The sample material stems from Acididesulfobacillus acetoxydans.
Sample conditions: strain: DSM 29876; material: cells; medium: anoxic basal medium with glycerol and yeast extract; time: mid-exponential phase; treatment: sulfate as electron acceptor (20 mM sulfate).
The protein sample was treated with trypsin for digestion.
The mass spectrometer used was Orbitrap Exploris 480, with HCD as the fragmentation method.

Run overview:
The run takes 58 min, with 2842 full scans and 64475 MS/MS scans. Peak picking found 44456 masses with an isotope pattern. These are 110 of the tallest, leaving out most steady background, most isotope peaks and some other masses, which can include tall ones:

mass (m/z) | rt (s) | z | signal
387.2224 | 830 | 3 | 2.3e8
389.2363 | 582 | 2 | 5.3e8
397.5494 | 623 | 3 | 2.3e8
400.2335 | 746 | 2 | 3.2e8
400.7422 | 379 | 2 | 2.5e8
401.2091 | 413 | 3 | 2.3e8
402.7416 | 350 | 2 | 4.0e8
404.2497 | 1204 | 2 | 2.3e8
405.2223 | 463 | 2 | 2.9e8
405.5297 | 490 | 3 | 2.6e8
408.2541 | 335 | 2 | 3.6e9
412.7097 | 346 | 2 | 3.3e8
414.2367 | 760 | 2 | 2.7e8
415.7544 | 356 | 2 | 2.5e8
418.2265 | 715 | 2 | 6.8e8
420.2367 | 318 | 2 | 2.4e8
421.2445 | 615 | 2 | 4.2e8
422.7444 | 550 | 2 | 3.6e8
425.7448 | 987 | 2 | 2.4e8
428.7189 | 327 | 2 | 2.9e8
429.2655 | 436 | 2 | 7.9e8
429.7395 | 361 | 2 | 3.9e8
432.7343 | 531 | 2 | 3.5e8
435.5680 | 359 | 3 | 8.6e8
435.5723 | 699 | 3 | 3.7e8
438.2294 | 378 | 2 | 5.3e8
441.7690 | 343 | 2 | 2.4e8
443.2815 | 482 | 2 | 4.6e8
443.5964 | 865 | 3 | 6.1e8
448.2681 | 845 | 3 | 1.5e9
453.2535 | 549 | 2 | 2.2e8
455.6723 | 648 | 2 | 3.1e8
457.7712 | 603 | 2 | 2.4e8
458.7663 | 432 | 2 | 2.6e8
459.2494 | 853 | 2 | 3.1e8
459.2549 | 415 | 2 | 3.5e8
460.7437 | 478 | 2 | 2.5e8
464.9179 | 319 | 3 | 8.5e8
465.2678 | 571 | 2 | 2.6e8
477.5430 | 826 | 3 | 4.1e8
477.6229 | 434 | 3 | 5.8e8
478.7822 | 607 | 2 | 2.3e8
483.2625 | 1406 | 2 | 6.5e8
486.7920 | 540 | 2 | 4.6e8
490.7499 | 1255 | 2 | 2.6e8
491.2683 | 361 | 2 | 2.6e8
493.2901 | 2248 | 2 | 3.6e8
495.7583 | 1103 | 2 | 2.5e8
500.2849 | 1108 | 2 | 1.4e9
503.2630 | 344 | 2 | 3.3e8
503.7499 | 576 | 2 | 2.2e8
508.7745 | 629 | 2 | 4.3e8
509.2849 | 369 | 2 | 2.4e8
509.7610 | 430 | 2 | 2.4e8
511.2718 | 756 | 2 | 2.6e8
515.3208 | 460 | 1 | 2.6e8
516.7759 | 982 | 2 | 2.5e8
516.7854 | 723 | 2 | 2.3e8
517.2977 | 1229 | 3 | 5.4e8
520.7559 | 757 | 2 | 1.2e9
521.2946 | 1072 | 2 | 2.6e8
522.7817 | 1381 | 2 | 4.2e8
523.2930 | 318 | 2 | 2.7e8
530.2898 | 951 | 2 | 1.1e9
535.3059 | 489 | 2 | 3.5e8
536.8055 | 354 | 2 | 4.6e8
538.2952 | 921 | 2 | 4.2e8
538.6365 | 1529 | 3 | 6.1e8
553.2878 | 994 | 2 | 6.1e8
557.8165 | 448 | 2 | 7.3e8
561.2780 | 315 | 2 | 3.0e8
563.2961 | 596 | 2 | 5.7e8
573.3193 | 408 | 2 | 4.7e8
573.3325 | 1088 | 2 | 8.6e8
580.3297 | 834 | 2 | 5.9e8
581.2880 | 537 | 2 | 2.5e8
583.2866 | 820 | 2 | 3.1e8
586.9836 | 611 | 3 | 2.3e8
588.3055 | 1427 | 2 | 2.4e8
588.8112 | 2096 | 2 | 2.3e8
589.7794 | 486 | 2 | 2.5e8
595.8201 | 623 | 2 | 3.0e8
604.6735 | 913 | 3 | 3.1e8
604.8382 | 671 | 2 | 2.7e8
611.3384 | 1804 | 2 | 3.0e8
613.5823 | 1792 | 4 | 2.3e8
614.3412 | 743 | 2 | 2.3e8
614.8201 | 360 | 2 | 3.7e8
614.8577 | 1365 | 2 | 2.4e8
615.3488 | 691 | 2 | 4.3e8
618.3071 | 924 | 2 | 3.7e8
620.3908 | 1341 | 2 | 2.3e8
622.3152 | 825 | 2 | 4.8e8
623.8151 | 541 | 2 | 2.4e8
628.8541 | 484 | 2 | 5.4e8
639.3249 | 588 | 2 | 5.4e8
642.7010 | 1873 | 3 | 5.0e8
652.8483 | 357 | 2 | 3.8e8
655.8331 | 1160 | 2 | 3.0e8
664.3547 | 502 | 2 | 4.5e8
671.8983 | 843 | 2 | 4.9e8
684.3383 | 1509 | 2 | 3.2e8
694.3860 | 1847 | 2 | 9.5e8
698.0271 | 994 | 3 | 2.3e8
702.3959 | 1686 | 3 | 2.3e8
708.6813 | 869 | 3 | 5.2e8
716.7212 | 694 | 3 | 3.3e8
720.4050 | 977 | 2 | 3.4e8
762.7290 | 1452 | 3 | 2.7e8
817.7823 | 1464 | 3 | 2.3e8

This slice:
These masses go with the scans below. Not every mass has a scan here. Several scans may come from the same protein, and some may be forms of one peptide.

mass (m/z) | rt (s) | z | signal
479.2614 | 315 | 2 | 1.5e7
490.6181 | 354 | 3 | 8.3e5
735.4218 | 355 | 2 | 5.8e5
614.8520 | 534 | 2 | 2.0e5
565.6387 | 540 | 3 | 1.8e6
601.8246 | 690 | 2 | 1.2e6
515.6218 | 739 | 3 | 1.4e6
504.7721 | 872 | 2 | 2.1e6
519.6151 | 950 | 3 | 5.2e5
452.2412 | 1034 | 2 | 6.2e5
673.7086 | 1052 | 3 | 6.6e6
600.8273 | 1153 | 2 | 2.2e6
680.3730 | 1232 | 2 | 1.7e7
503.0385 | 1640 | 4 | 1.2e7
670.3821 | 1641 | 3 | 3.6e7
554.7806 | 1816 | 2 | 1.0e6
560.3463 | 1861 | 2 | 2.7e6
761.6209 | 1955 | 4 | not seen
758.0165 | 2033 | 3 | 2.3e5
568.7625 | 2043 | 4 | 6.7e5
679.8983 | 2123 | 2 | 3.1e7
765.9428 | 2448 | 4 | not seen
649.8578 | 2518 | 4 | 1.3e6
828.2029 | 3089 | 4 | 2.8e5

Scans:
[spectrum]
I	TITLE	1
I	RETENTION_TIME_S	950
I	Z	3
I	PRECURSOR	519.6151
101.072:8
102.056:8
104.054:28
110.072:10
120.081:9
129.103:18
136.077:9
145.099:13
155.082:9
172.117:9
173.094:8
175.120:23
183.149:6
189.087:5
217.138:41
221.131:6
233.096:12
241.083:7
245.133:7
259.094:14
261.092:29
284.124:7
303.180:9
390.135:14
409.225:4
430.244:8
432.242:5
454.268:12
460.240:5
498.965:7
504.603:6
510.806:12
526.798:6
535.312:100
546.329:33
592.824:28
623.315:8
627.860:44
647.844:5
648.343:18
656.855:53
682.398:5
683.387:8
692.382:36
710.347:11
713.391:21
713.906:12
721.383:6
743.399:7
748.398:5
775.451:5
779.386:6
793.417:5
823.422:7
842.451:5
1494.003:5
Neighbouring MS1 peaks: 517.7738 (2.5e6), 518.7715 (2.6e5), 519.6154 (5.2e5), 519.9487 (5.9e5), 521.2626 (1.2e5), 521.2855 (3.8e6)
What each peak is: y9(2+) 535.312, y11(2+) 656.855, a2 217.138, y10(2+) 592.824, immonium M 104.054, y1 175.120, y12(2+) 713.391, y11-NH3(2+) 648.343, y7(2+) 430.244, immonium Q 101.072, immonium E 102.056, b2 245.133, y9-NH3(2+) 526.798, y11-H2O(2+) 647.844, y7-NH3 842.451
Peptide: MLQDPIVTQRAER (0.99)
From: Endonuclease MutS2 (mutS2, A0A8S0XAJ9)

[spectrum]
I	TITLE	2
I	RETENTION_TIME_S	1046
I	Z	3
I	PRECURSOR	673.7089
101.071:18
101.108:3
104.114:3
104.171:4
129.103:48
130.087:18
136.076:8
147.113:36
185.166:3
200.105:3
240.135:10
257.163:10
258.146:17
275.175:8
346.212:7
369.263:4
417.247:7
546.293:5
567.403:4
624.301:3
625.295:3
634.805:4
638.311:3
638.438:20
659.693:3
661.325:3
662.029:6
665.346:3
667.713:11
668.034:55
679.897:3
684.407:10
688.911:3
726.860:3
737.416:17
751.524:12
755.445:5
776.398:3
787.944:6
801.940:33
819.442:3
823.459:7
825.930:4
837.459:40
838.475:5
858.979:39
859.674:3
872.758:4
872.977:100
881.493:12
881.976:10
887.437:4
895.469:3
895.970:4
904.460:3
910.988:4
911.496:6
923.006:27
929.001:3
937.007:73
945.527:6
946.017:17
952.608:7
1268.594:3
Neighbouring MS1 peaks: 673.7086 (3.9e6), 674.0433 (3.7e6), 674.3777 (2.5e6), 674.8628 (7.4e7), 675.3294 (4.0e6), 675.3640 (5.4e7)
What each peak is: b17(2+) 872.977, b18(2+) 937.007, precursor-NH3(3+) 668.034, y1-H2O 129.103, b16(2+) 837.459, y1 147.113, b15(2+) 801.940, b6 638.438, y1-NH3 130.087, immonium Q 101.071, y2-NH3 258.146, b14(2+) 737.416, b7 751.524, precursor-H2O(3+) 667.713, y2-H2O 257.163, immonium Y 136.076, y2 275.175, y4 417.247, y3 346.212, b10 952.608, y5 546.293, y12(2+) 634.805, y8-NH3 887.437, y16(2+) 825.930, y17-NH3(2+)+i 895.970, b5 567.403, b3 369.263, y17-NH3(2+) 895.469, y12 1268.594, y15(2+) 776.398, y8 904.460, internal AQ 200.105, immonium K 101.108, a2 185.166, y6 661.325, y14(2+) 726.860, b13(2+) 679.897
Peptide: VLRVVALSGGYSRDEAAQK (0.99)
From: fructose-bisphosphate aldolase (DEACI_0562, A0A8S0WYF7)

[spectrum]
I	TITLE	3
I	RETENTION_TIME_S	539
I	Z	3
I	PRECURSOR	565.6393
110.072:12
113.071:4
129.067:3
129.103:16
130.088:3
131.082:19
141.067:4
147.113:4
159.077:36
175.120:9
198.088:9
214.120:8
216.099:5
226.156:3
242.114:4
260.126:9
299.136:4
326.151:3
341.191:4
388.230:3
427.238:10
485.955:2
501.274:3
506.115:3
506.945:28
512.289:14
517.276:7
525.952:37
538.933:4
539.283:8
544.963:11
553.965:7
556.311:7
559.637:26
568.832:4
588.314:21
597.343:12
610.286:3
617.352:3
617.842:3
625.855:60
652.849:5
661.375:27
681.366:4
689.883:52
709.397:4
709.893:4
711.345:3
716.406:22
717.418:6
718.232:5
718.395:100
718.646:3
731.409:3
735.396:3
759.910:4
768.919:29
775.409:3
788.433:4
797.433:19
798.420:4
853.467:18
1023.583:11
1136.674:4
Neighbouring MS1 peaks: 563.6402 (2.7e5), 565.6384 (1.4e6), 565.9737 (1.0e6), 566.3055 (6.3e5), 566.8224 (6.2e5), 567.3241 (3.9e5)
What each peak is: y15(2+) 718.395, y12(2+) 625.855, y14(2+) 689.883, b2 159.077, y16(2+) 768.919, y13(2+) 661.375, precursor-H2O(3+) 559.637, y6 716.406, y5 588.314, y17(2+) 797.433, a2 131.082, y7 853.467, y9(2+) 512.289, y11(2+) 597.343, immonium H 110.072, y9 1023.583, y7(2+) 427.238, y1 175.120, b3 260.126, internal GTG-H2O 198.088, internal NV 214.120, y4 517.276, internal GTG 216.099, b4-H2O 299.136, y15-H2O(2+)+i 709.893, y17-H2O(2+) 788.433, y14-NH3(2+) 681.366, b3-H2O 242.114, y15-H2O(2+) 709.397, y16-H2O(2+) 759.910, y10 1136.674, b2-H2O 141.067, y10(2+) 568.832, b10-H2O 711.345, internal GA 129.067, y3 388.230
Peptide: TGTGGAGGLGLHKAENVR (0.99)
From: Endonuclease MutS2 (mutS2, A0A8S0XAJ9)

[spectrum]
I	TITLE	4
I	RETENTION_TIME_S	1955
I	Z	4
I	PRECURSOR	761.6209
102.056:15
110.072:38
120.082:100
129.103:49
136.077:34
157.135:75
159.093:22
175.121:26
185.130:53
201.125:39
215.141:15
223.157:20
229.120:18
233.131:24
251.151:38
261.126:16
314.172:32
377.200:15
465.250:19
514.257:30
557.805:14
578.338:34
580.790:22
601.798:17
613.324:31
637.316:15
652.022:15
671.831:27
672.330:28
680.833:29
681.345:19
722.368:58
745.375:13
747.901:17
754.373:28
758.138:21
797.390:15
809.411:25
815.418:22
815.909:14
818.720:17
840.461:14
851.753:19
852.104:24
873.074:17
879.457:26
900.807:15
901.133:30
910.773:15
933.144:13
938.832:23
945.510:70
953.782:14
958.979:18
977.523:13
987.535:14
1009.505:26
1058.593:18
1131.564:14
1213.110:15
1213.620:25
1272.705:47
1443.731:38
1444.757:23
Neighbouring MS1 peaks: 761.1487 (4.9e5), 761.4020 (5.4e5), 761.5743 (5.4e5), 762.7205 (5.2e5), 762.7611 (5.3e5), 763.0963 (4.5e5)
What each peak is: immonium F 120.082, a2 157.135, b2 185.130, immonium H 110.072, immonium Y 136.077, b3 314.172, y5 613.324, y4 514.257, y1 175.121, b12-NH3(2+) 681.345, y22(3+) 873.074, y21(3+) 818.720, y3 377.200, y23(3+) 910.773, immonium E 102.056, y7 840.461, y8 987.535, y24(3+) 953.782
Peptide: ALELYGIPRDSYSGEEEM[+15.9949]FNLVHAMR (0.90)
From: fructose-bisphosphate aldolase (DEACI_0562, A0A8S0WYF7)

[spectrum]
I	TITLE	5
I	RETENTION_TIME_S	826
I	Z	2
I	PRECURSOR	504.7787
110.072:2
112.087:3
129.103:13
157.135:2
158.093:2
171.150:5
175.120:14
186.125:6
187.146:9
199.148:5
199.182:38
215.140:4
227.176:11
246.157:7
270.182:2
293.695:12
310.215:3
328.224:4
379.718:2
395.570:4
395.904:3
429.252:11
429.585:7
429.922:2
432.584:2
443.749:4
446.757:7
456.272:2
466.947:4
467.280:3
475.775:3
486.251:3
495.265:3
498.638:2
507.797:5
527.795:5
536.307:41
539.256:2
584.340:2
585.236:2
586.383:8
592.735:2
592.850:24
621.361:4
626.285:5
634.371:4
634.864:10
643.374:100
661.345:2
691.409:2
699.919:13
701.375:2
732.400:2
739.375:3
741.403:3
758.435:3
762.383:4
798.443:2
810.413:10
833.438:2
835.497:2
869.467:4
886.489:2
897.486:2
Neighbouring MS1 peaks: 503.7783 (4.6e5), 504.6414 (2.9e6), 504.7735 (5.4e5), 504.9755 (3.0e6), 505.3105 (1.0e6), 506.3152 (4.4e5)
What each peak is: y1 175.120, y8 810.413, y6 626.285, a2 171.150, b2 199.148, immonium R-NH3 112.087, y7 739.375, b3 270.182, y1-NH3 158.093, b7 584.340, y5 539.256
Peptide: VVALSGGYSR (0.90)
From: fructose-bisphosphate aldolase (DEACI_0562, A0A8S0WYF7)

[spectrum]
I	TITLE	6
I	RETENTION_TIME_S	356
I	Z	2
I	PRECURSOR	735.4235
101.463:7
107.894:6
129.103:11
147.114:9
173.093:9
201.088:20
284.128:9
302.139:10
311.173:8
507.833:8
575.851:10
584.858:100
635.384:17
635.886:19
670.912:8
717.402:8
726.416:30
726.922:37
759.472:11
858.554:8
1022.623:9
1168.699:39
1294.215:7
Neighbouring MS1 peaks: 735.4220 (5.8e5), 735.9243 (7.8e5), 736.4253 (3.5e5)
What each peak is: y12(2+) 584.858, y12 1168.699, precursor-NH3(2+) 726.922, precursor-H2O(2+) 726.416, b2 201.088, y13(2+)+i 635.886, y13(2+) 635.384, y7 759.472, y1-H2O 129.103, b3 302.139, y12-H2O(2+) 575.851, a2 173.093, y1 147.114, b3-H2O 284.128, y14(2+) 670.912, y8 858.554, internal PGGV 311.173
Peptide: EATPGGVVKKGEVAK (0.90)
From: Large ribosomal subunit protein uL14 (rplN, A0A8S0WWB0)

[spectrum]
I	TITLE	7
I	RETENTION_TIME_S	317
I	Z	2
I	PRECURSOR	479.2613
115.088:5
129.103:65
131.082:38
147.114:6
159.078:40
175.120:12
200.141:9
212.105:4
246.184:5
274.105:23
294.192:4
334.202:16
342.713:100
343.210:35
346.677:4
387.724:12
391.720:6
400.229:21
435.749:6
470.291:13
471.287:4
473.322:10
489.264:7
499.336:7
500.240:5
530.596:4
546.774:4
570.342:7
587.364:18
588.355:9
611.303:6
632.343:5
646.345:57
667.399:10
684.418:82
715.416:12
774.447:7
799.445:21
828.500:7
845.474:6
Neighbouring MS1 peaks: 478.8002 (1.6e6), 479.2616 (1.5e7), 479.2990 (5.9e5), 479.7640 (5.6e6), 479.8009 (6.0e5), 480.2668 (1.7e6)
What each peak is: y6(2+) 342.713, y6 684.418, b2 159.078, a2 131.082, b3 274.105, y7(2+) 400.229, y7 799.445, y5 587.364, y6-NH3(2+) 334.202, y1 175.120, y4 473.322, y6-NH3 667.399, y5-NH3 570.342, y7-NH3(2+) 391.720, y8(2+) 435.749, internal PN 212.105
Peptide: SADPNGIKR (0.99)
From: fructose-bisphosphate aldolase (DEACI_0562, A0A8S0WYF7)

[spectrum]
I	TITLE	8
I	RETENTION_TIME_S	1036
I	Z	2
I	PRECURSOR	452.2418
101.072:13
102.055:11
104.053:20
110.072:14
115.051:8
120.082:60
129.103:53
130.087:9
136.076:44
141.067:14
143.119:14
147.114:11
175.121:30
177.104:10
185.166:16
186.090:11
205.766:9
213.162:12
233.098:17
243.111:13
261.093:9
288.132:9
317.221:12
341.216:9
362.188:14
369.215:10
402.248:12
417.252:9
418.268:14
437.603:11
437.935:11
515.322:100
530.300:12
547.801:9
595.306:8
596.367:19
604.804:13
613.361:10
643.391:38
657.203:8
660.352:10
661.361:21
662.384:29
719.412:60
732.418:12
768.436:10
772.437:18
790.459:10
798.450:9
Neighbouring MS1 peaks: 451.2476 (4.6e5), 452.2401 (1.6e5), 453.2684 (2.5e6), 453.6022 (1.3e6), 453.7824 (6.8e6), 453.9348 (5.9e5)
What each peak is: y5 515.322, y6 643.391, y1 175.121, immonium M 104.053, y7 772.437, a2 233.098, immonium Q 101.072, y4 402.248, immonium E 102.055, b2 261.093
Peptide: MEQIAGVR (0.98)
From: Conserved domain protein (DEACI_1079, A0A8S0XAX0)
Probable co-eluting peptide: GGAGFPTGLK (2+, m/z 452.75): b2 115.051, y1 147.114, b3 186.090, b4 243.111, y3 317.221, y4 418.268, y7 719.412

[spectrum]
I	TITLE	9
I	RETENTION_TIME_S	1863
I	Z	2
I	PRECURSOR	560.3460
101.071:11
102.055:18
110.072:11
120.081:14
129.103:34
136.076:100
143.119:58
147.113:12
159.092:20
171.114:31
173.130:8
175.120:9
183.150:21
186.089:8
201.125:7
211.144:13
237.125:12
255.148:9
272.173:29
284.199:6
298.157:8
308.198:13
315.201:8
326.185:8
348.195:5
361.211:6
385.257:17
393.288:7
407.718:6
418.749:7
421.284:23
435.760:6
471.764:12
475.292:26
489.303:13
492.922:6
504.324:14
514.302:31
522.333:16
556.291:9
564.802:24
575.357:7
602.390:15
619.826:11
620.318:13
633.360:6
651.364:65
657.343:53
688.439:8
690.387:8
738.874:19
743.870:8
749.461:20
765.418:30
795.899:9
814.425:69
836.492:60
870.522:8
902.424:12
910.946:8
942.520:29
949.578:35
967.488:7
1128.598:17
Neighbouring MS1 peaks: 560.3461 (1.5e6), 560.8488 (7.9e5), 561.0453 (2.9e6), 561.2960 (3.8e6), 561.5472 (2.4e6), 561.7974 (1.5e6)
What each peak is: y7 836.492, a2 143.119, y8 949.578, y1-H2O 129.103, b2 171.114, y8(2+) 475.292, y6 749.461, y5 602.390, immonium F 120.081, y4 489.303, y1 147.113, y7(2+) 418.749, b3 284.199, y3 361.211, internal LSF 348.195
Peptide: GILSFLKVDK (0.99)
From: fructose-bisphosphate aldolase (DEACI_0562, A0A8S0WYF7)

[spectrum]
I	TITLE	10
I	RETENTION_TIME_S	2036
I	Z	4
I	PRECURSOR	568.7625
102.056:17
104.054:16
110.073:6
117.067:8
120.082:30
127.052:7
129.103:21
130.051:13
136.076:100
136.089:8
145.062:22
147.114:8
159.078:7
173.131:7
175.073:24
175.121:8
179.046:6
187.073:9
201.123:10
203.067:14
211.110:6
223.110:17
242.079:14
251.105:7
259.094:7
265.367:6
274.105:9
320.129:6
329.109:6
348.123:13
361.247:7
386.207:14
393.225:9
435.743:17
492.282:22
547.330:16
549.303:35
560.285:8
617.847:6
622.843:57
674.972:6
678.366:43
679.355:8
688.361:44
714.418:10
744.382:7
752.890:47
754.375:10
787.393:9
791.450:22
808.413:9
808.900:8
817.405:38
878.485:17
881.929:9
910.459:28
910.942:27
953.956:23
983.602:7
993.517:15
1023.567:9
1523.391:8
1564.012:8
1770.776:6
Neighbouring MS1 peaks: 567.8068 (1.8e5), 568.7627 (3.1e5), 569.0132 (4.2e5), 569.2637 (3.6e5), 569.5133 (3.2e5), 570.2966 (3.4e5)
What each peak is: immonium Y 136.076, y10(2+) 622.843, y12(2+) 752.890, y11(2+) 688.361, y13(2+) 817.405, y9(2+) 549.303, immonium F 120.082, a2 175.073, y16(2+) 953.956, y8(2+) 492.282, y7(2+) 435.743, internal SY-CO 223.110, immonium E 102.056, immonium M 104.054, b2 203.067, y6(2+) 386.207, b3-H2O 348.123, y6-NH3 754.375, internal GE 187.073, y14(2+) 881.929, y13-H2O(2+) 808.413, internal SGE 274.105, y1 175.121, y11-H2O(2+) 679.355, y13-NH3(2+) 808.900, internal GE-CO 159.078, internal EE 259.094, internal SY 251.105, y12-NH3(2+) 744.382, immonium H 110.073
Peptide: DSYSGEEEMFNLVHAMRTR (0.99)
From: fructose-bisphosphate aldolase (DEACI_0562, A0A8S0WYF7)
Probable co-eluting peptide: GSDSIMWTLK (2+, m/z 569.29): b2 145.062, y1 147.114, y3 361.247, y4 547.330, y5 678.366, y6 791.450, y7 878.485, y8 993.517

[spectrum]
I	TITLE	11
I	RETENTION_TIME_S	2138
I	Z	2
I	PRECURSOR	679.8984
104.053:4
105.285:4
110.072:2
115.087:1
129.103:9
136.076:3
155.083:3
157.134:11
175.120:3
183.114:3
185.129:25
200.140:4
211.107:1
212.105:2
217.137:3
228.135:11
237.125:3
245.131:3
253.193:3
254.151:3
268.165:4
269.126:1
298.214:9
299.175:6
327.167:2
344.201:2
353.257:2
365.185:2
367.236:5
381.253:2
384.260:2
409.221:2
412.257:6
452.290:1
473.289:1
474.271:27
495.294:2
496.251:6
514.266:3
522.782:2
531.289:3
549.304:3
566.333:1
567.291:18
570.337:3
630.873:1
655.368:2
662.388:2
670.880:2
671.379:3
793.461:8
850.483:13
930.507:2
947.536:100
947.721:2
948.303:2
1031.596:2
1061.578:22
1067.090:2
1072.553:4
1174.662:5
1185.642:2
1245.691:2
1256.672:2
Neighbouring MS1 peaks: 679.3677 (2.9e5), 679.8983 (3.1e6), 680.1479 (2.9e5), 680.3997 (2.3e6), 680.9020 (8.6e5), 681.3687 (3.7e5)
What each peak is: y9 947.536, y9(2+) 474.271, b2 185.129, y10 1061.578, y5 567.291, y8 850.483, a2 157.134, internal LN 228.135, b3 298.214, y7 793.461, y4 496.251, internal ALN 299.175, b4 412.257, y11 1174.662, internal PGL 268.165, internal LN-CO 200.140, y1 175.120, internal PG 155.083, y10(2+) 531.289, b6-NH3 549.304, precursor-NH3(2+) 671.379, y12 1245.691, y9-NH3 930.507, internal NP 212.105, internal PGLI 381.253, a4 384.260, y3 409.221, b7-NH3 662.388, y10-NH3(2+) 522.782, internal PGLIA 452.290, b6 566.333, internal NPG 269.126
Peptide: LALNPGLIASFSR (0.99)
From: fructose-bisphosphate aldolase (DEACI_0562, A0A8S0WYF7)

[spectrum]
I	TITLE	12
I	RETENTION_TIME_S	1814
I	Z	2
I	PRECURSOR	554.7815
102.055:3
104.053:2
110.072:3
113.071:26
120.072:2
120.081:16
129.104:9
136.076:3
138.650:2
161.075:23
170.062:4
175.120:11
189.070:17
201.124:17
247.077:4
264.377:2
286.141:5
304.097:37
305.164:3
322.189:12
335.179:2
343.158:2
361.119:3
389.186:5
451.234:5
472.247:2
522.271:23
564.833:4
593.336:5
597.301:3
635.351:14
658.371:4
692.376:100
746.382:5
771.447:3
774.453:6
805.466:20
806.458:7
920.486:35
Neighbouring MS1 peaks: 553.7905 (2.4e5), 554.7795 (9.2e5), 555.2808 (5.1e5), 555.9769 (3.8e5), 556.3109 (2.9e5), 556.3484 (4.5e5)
What each peak is: y6 692.376, b3 304.097, y8 920.486, y4 522.271, a2 161.075, y7 805.466, b2 189.070, immonium F 120.081, y5 635.351, y2 322.189, y1 175.120, y3 451.234, internal DIG 286.141, internal MD 247.077, y2-NH3 305.164, immonium E 102.055, immonium M 104.053
Peptide: GMDIGLAEFR (0.99)
From: Conserved domain protein (DEACI_1079, A0A8S0XAX0)

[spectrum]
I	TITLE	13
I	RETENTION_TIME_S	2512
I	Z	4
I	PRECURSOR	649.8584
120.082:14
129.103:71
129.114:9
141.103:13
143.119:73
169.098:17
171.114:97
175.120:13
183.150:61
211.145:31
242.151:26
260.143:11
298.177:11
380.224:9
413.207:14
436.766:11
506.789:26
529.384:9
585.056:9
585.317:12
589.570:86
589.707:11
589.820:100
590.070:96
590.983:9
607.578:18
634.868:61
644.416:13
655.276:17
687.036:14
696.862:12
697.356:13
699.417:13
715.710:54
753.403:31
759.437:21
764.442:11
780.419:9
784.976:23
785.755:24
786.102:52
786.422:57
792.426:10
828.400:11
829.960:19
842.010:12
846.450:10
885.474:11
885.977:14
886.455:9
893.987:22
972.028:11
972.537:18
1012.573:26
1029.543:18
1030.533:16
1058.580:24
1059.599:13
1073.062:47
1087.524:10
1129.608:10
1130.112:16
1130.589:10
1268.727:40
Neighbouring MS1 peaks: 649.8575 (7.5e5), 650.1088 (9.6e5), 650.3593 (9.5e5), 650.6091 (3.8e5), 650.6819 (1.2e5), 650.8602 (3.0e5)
What each peak is: y21(4+)+i 589.820, b2 171.114, y21(4+)+2i 590.070, y21(4+) 589.570, a2 143.119, y11(2+) 634.868, internal PL-CO 183.150, y19(3+) 715.710, y19(2+) 1073.062, y11 1268.727, internal PL 211.145, y20(3+) 753.403, b3 242.151, y9 1058.580, y21(3+) 785.755, y15(2+) 893.987, y6 759.437, y14(2+) 829.960, y18(2+) 1029.543, y17(2+)+i 972.537, internal AP 169.098, y20(2+)+i 1130.112, y15-NH3(2+)+i 885.977, internal PLSD 413.207, y1 175.120, y5 644.416, internal AP-CO 141.103, y7(2+) 436.766, y15-NH3(2+) 885.474, internal MK 260.143, y17(2+) 972.028, internal PLS 298.177, y13(2+) 764.442, b9-H2O 792.426, y20(2+) 1129.608, y4 529.384, y6(2+) 380.224, immonium R 129.114
Peptide: GLAPLSDGVQMMKPIADLDDLLKR (0.99)
From: fructose-bisphosphate aldolase (DEACI_0562, A0A8S0WYF7)

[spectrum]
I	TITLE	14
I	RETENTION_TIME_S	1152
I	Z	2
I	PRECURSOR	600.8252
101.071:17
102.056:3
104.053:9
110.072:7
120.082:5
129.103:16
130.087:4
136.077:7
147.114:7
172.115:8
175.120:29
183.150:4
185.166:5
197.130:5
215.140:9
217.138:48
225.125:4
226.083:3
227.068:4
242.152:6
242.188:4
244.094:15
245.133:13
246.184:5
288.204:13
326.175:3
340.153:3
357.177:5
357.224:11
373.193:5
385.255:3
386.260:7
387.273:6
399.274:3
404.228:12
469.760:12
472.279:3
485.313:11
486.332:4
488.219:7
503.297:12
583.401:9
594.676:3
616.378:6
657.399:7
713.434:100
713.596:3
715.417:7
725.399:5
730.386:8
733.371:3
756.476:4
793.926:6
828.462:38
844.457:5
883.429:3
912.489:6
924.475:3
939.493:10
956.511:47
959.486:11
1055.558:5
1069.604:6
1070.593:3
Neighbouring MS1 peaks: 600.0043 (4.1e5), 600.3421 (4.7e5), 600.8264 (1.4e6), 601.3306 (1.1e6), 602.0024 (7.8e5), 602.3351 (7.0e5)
Relative to scan 1, the neutral mass is about 356.19 Da lighter. The peaks in common include that scan's b2 and y1. Shifted by that mass, divided by the ion's charge: scan 1's y9(2+) to 357.224 (y6(2+) here).
What each peak is: y6 713.434, a2 217.138, y7 828.462, y1 175.120, immonium Q 101.071, internal QD 244.094, b2 245.133, y3 404.228, y4 503.297, y8-H2O(2+) 469.760, y6(2+) 357.224, y8-NH3 939.493, immonium M 104.053, b4 488.219, y9 1069.604, y5 616.378, internal LQ 242.152, b3 373.193, internal LQD 357.177, internal DPI 326.175
Peptide: MLQDPIVTQR (0.99)
From: Endonuclease MutS2 (mutS2, A0A8S0XAJ9)

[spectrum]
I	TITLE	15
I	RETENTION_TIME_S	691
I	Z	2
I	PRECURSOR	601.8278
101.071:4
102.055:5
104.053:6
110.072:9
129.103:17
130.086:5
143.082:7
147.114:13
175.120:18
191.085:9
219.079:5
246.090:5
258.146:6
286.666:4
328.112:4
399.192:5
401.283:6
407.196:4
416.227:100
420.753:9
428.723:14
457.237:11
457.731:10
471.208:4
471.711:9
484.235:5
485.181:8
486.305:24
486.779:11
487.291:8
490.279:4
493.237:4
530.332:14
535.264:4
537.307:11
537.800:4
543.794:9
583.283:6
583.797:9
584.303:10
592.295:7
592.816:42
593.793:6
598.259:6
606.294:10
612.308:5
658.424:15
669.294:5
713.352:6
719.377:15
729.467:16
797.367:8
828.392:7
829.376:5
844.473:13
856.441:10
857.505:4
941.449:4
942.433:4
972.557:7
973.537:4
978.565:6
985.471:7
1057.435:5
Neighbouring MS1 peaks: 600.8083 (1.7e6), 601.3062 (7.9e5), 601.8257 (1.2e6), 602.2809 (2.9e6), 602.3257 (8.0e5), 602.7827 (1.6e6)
What each peak is: precursor-H2O(2+) 592.816, y1 175.120, y6 729.467, y5 658.424, y4 530.332, y9(2+) 537.307, y8(2+) 486.779, y7-NH3(2+) 420.753, y8 972.557, y3 401.283, a1 102.055, immonium Q 101.071, b3-H2O 328.112, y7 857.505
Peptide: ETDQAKELLR (0.99)
From: Endonuclease MutS2 (mutS2, A0A8S0XAJ9)
Probable co-eluting peptide: SMEHLAQMEK (2+, m/z 602.28): y1 147.114, b2 219.079, y3 407.196, b4 485.181, y5 606.294, y6 719.377, b7 797.367, y7 856.441

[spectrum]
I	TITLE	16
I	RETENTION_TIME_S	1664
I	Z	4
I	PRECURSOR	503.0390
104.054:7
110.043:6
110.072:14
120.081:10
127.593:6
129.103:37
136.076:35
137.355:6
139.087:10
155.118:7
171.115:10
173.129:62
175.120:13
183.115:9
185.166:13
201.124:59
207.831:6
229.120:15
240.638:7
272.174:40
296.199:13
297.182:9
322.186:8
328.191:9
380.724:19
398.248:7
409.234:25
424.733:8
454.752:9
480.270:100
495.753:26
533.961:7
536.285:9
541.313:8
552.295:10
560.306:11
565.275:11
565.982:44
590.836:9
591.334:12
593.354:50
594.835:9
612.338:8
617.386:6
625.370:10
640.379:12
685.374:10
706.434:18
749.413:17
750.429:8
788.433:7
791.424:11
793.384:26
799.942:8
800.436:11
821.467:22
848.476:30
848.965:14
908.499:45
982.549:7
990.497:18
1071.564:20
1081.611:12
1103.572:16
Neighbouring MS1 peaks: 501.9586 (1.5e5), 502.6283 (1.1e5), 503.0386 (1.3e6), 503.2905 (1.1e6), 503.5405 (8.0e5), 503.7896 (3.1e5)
What each peak is: y4 480.270, a2 173.129, b2 201.124, y5 593.354, y8 908.499, y15(3+) 565.982, y2 272.174, immonium Y 136.076, y15(2+) 848.476, y3 409.234, y7 821.467, y9 1071.564, y6 706.434, y13(2+) 749.413, internal DL 229.120, immonium H 110.072, b3-H2O 296.199, y1 175.120, y14-NH3(2+) 791.424, y14(2+)+i 800.436, internal PTKANL 625.370, y12(2+) 685.374, y9(2+) 536.285, y5(2+) 297.182, y8(2+) 454.752, b11(2+) 594.835, b2-H2O 183.115, y14(2+) 799.942, b17(3+) 612.338, internal IAH 322.186, y4(2+) 240.638
Peptide: LSIPTKANLYSDLIAHPR (0.99)
From: fructose-bisphosphate aldolase (DEACI_0562, A0A8S0WYF7)

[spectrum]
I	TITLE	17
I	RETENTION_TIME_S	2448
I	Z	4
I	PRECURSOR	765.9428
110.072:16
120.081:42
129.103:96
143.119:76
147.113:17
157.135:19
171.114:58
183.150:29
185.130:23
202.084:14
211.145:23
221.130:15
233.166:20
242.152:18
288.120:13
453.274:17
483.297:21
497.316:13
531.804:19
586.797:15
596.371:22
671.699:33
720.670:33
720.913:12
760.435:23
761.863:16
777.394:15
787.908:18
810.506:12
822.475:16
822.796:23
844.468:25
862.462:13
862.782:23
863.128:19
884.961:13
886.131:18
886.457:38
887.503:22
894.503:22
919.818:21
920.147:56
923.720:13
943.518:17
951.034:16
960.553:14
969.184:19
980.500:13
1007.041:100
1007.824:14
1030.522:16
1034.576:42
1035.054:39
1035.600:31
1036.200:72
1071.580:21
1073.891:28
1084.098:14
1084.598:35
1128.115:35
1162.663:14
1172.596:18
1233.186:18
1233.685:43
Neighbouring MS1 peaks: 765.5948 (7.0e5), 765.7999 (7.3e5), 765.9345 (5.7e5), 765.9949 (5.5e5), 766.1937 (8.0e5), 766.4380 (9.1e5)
What each peak is: y18(2+) 1007.041, y1-H2O 129.103, y22(2+)+i 1233.685, y20(2+) 1128.115, y18(3+) 671.699, y15(2+) 844.468, b2 185.130, b7 596.371, y19(2+) 1071.580, a2 157.135, y22(2+) 1233.186, y1 147.113, b6 497.316
Peptide: IAAAGLVPIIEPEVDILSADKAESERLLK (0.90)
From: fructose-bisphosphate aldolase (DEACI_0562, A0A8S0WYF7)

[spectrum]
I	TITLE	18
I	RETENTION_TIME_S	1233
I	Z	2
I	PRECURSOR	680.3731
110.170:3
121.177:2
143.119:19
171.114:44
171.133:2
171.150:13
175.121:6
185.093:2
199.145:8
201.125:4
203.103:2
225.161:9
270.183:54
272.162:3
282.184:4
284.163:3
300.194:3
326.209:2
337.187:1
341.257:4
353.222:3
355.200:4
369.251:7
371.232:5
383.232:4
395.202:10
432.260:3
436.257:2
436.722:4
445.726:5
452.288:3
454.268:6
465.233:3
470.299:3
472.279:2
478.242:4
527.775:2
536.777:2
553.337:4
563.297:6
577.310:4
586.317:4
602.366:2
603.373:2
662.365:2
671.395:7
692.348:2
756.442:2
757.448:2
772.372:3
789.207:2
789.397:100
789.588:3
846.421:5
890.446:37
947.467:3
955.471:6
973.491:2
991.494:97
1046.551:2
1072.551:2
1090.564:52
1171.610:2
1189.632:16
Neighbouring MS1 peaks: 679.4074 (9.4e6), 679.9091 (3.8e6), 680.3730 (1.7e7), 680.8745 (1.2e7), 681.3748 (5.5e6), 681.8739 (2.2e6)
What each peak is: y7 789.397, y9 991.494, b3 270.183, y10 1090.564, b2 171.114, y8 890.446, a2 143.119, y11 1189.632, internal VV-CO 171.150, y7(2+) 395.202, internal VV 199.145, b4 369.251, y5 563.297, y1 175.121, y8(2+) 445.726, internal VVT-H2O 282.184, a4 341.257, b6-H2O 553.337, y8-H2O(2+) 436.722, internal VT 201.125, y11-H2O(2+) 586.317, b5-H2O 452.288, b5 470.299, internal VVT 300.194, y4 432.260, y7-NH3 772.372, y6 692.348, y10-H2O 1072.551, y9-H2O 973.491, y10-H2O(2+) 536.777, internal TT-H2O 185.093, internal TT 203.103
Peptide: AVVVTTPEMSAVR (0.99)
From: Septum site-determining protein MinD (DEACI_0055, A0A8S0VVG4)

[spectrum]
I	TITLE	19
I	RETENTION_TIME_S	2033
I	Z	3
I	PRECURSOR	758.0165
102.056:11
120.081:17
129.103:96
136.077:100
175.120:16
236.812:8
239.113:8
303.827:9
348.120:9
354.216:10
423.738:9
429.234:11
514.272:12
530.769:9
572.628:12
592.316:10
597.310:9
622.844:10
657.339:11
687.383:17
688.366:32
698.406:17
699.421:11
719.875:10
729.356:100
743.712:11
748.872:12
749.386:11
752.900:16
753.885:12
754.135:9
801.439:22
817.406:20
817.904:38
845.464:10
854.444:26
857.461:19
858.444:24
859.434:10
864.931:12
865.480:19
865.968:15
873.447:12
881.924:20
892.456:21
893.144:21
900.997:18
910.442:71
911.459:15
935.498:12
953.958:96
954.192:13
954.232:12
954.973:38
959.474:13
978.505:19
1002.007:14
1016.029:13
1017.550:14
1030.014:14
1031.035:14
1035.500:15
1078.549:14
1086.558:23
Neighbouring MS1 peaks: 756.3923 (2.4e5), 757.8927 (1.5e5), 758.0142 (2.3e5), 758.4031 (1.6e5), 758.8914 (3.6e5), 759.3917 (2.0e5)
The same neutral mass as scan 10, in a different charge state and at about the same time. Shared peaks include that scan's y1, y10(2+), y11(2+), y13(2+), y14(2+) and y16(2+).
What each peak is: immonium Y 136.077, y16(2+) 953.958, y15(2+) 910.442, y13(2+)+i 817.904, y11(2+) 688.366, y14(2+) 881.924, y13(2+) 817.406, immonium F 120.081, y1 175.120, y17(2+) 1035.500, immonium E 102.056, y10(2+) 622.844, b3-H2O 348.120
Peptide: DSYSGEEEMFNLVHAMRTR (0.90)
From: fructose-bisphosphate aldolase (DEACI_0562, A0A8S0WYF7)

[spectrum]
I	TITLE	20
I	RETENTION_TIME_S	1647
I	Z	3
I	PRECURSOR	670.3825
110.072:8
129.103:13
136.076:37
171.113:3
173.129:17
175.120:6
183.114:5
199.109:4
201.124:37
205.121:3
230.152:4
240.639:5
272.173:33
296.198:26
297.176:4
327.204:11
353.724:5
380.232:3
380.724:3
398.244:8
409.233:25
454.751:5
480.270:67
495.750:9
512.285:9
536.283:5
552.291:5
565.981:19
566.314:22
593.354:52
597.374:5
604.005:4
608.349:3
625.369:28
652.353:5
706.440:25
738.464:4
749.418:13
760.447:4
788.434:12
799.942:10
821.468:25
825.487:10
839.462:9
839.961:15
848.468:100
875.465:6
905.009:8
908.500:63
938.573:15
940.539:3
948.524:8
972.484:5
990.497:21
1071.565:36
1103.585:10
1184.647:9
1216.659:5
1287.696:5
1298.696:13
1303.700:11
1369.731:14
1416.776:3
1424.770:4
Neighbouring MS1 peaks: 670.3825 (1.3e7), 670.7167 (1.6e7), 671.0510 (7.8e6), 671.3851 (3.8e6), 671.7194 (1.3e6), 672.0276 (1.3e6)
The same neutral mass as scan 16, in a different charge state and at about the same time. The peaks in common include scan 16's y8, y8(2+), y9, y9(2+), y13(2+), y14(2+), y15(2+) and y15(3+).
What each peak is: y15(2+) 848.468, y4 480.270, y8 908.500, y5 593.354, immonium Y 136.076, b2 201.124, y9 1071.565, y2 272.173, internal PTKANL 625.369, b3-H2O 296.198, y7 821.468, y3 409.233, y6 706.440, y15(3+)+i 566.314, y15(3+) 565.981, a2 173.129, y15-NH3(2+) 839.961, b9 938.573, y12 1369.731, y13(2+) 749.418, y11 1298.696, internal PTK 327.204, b12 1303.700, b8 825.487, y14(2+) 799.942, internal PTKAN 512.285, y15-H2O(2+) 839.462, y10 1184.647, y17(2+) 948.524, y16(2+) 905.009, immonium H 110.072, internal PTKA 398.244, y1 175.120, y6(2+) 353.724, y4(2+) 240.639, b2-H2O 183.114, y9(2+) 536.283, b12(2+) 652.353, y8(2+) 454.751, internal PT 199.109, internal TK 230.152, y3(2+) 205.121, internal PT-CO 171.113, b13 1416.776
Peptide: LSIPTKANLYSDLIAHPR (0.99)
From: fructose-bisphosphate aldolase (DEACI_0562, A0A8S0WYF7)

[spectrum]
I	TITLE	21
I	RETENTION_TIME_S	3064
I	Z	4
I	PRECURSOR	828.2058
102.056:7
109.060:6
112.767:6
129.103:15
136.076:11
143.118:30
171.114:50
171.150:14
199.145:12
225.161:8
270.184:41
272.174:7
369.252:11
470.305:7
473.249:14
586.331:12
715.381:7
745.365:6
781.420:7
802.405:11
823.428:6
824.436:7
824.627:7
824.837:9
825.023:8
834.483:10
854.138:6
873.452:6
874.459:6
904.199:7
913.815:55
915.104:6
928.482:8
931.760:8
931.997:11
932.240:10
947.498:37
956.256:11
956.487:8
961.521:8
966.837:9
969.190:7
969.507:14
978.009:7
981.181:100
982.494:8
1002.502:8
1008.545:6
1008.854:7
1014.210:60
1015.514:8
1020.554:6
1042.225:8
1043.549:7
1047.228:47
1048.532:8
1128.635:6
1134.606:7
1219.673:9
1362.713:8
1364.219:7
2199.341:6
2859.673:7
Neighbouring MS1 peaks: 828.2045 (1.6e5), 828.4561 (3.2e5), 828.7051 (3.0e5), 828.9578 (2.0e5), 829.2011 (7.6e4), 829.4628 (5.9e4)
Compared with scan 18, the neutral mass is about 1950.06 Da heavier. The peaks in common include scan 18's b2, b3, b4 and b5.
What each peak is: y27(3+) 981.181, y28(3+) 1014.210, y25(3+) 913.815, b2 171.114, y29(3+) 1047.228, b3 270.184, y26(3+) 947.498, a2 143.118, y4 473.249, internal VV-CO 171.150, y5 586.331, internal VV 199.145, y7 802.405, b4 369.252, y15(2+) 834.483, b10 1015.514, y9 1002.502, b26(2+) 1362.713, b9 928.482, y6 715.381, immonium E 102.056, b5 470.305, y2 272.174, y8+i 874.459, y8 873.452
Peptide: AVVVTTPEMSAVRDADRIIGLLEASELSNPR (0.90)
From: Septum site-determining protein MinD (DEACI_0055, A0A8S0VVG4)

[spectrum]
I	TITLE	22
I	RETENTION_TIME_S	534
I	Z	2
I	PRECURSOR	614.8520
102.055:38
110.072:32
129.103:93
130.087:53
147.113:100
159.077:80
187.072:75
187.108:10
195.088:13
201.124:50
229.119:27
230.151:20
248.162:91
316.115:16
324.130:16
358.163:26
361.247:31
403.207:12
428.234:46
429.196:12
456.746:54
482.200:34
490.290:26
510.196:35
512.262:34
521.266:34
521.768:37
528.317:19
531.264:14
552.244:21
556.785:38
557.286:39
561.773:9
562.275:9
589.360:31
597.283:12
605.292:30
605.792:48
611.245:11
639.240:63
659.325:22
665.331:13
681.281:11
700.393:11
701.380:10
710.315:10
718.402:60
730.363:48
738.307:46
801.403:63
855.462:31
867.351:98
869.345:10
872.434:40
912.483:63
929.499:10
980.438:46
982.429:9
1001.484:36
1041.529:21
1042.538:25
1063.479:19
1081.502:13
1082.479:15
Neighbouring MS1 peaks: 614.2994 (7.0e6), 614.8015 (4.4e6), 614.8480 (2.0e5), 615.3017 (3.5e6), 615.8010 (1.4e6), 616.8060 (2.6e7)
What each peak is: y1 147.113, y1-H2O 129.103, b9 912.483, y8 801.403, b9(2+) 456.746, y1-NH3 130.087, y5 528.317, y9 929.499, b2 187.108, b7 701.380
Peptide: SVIKSADPNGIK (0.99)
From: fructose-bisphosphate aldolase (DEACI_0562, A0A8S0WYF7)
Probable co-eluting peptide: DAEGHEVELTK (2+, m/z 614.30): b2 187.072, y2 248.162, b3 316.115, y3 361.247, y4 490.290, b5 510.196, y5 589.360, b6 639.240, y6 718.402, b7 738.307, y7 855.462, b8 867.351, b9 980.438, y9 1041.529

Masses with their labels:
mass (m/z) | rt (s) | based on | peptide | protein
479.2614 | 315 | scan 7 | SADPNGIKR | fructose-bisphosphate aldolase (A0A8S0WYF7)
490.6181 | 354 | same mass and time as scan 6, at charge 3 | EATPGGVVKKGEVAK | rplN
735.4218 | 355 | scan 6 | EATPGGVVKKGEVAK | rplN
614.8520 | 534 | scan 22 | SVIKSADPNGIK | fructose-bisphosphate aldolase (A0A8S0WYF7)
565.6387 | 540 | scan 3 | TGTGGAGGLGLHKAENVR | mutS2
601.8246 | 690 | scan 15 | ETDQAKELLR | mutS2
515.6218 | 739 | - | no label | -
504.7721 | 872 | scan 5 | VVALSGGYSR | fructose-bisphosphate aldolase (A0A8S0WYF7)
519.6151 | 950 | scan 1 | MLQDPIVTQRAER | mutS2
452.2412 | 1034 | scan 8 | MEQIAGVR | Conserved domain protein (A0A8S0XAX0)
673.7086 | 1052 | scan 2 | VLRVVALSGGYSRDEAAQK | fructose-bisphosphate aldolase (A0A8S0WYF7)
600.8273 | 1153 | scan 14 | MLQDPIVTQR | mutS2
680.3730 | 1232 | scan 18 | AVVVTTPEMSAVR | Septum site-determining protein MinD (A0A8S0VVG4)
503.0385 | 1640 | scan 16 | LSIPTKANLYSDLIAHPR | fructose-bisphosphate aldolase (A0A8S0WYF7)
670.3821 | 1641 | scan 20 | LSIPTKANLYSDLIAHPR | fructose-bisphosphate aldolase (A0A8S0WYF7)
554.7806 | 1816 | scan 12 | GMDIGLAEFR | Conserved domain protein (A0A8S0XAX0)
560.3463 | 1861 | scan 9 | GILSFLKVDK | fructose-bisphosphate aldolase (A0A8S0WYF7)
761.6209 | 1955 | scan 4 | ALELYGIPRDSYSGEEEM[+15.9949]FNLVHAMR | fructose-bisphosphate aldolase (A0A8S0WYF7)
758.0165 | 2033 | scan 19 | DSYSGEEEMFNLVHAMRTR | fructose-bisphosphate aldolase (A0A8S0WYF7)
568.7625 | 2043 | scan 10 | DSYSGEEEMFNLVHAMRTR | fructose-bisphosphate aldolase (A0A8S0WYF7)
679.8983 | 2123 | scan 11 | LALNPGLIASFSR | fructose-bisphosphate aldolase (A0A8S0WYF7)
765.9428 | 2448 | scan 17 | IAAAGLVPIIEPEVDILSADKAESERLLK | fructose-bisphosphate aldolase (A0A8S0WYF7)
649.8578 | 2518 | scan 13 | GLAPLSDGVQMMKPIADLDDLLKR | fructose-bisphosphate aldolase (A0A8S0WYF7)
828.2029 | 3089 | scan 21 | AVVVTTPEMSAVRDADRIIGLLEASELSNPR | Septum site-determining protein MinD (A0A8S0VVG4)

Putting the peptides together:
- Scans 1, 3, 14 and 15: 4 peptides of Endonuclease MutS2 (mutS2, A0A8S0XAJ9). These scans cover residues 51-60, 183-195 and 694-711 of its 789 residues.
- Scans 2, 4, 5, 7, 9, 10, 11, 13, 16, 17, 19, 20 and 22: 11 peptides of fructose-bisphosphate aldolase (DEACI_0562, A0A8S0WYF7). These scans cover residues 40-67, 107-140, 153-165, 177-205 and 225-274 of its 306 residues.
- Scans 8 and 12: 2 peptides of Conserved domain protein (DEACI_1079, A0A8S0XAX0). These scans cover residues 21-28 and 60-69 of its 354 residues.
- Scans 18 and 21: 2 peptides of Septum site-determining protein MinD (DEACI_0055, A0A8S0VVG4). These scans cover residues 138-168 of its 264 residues.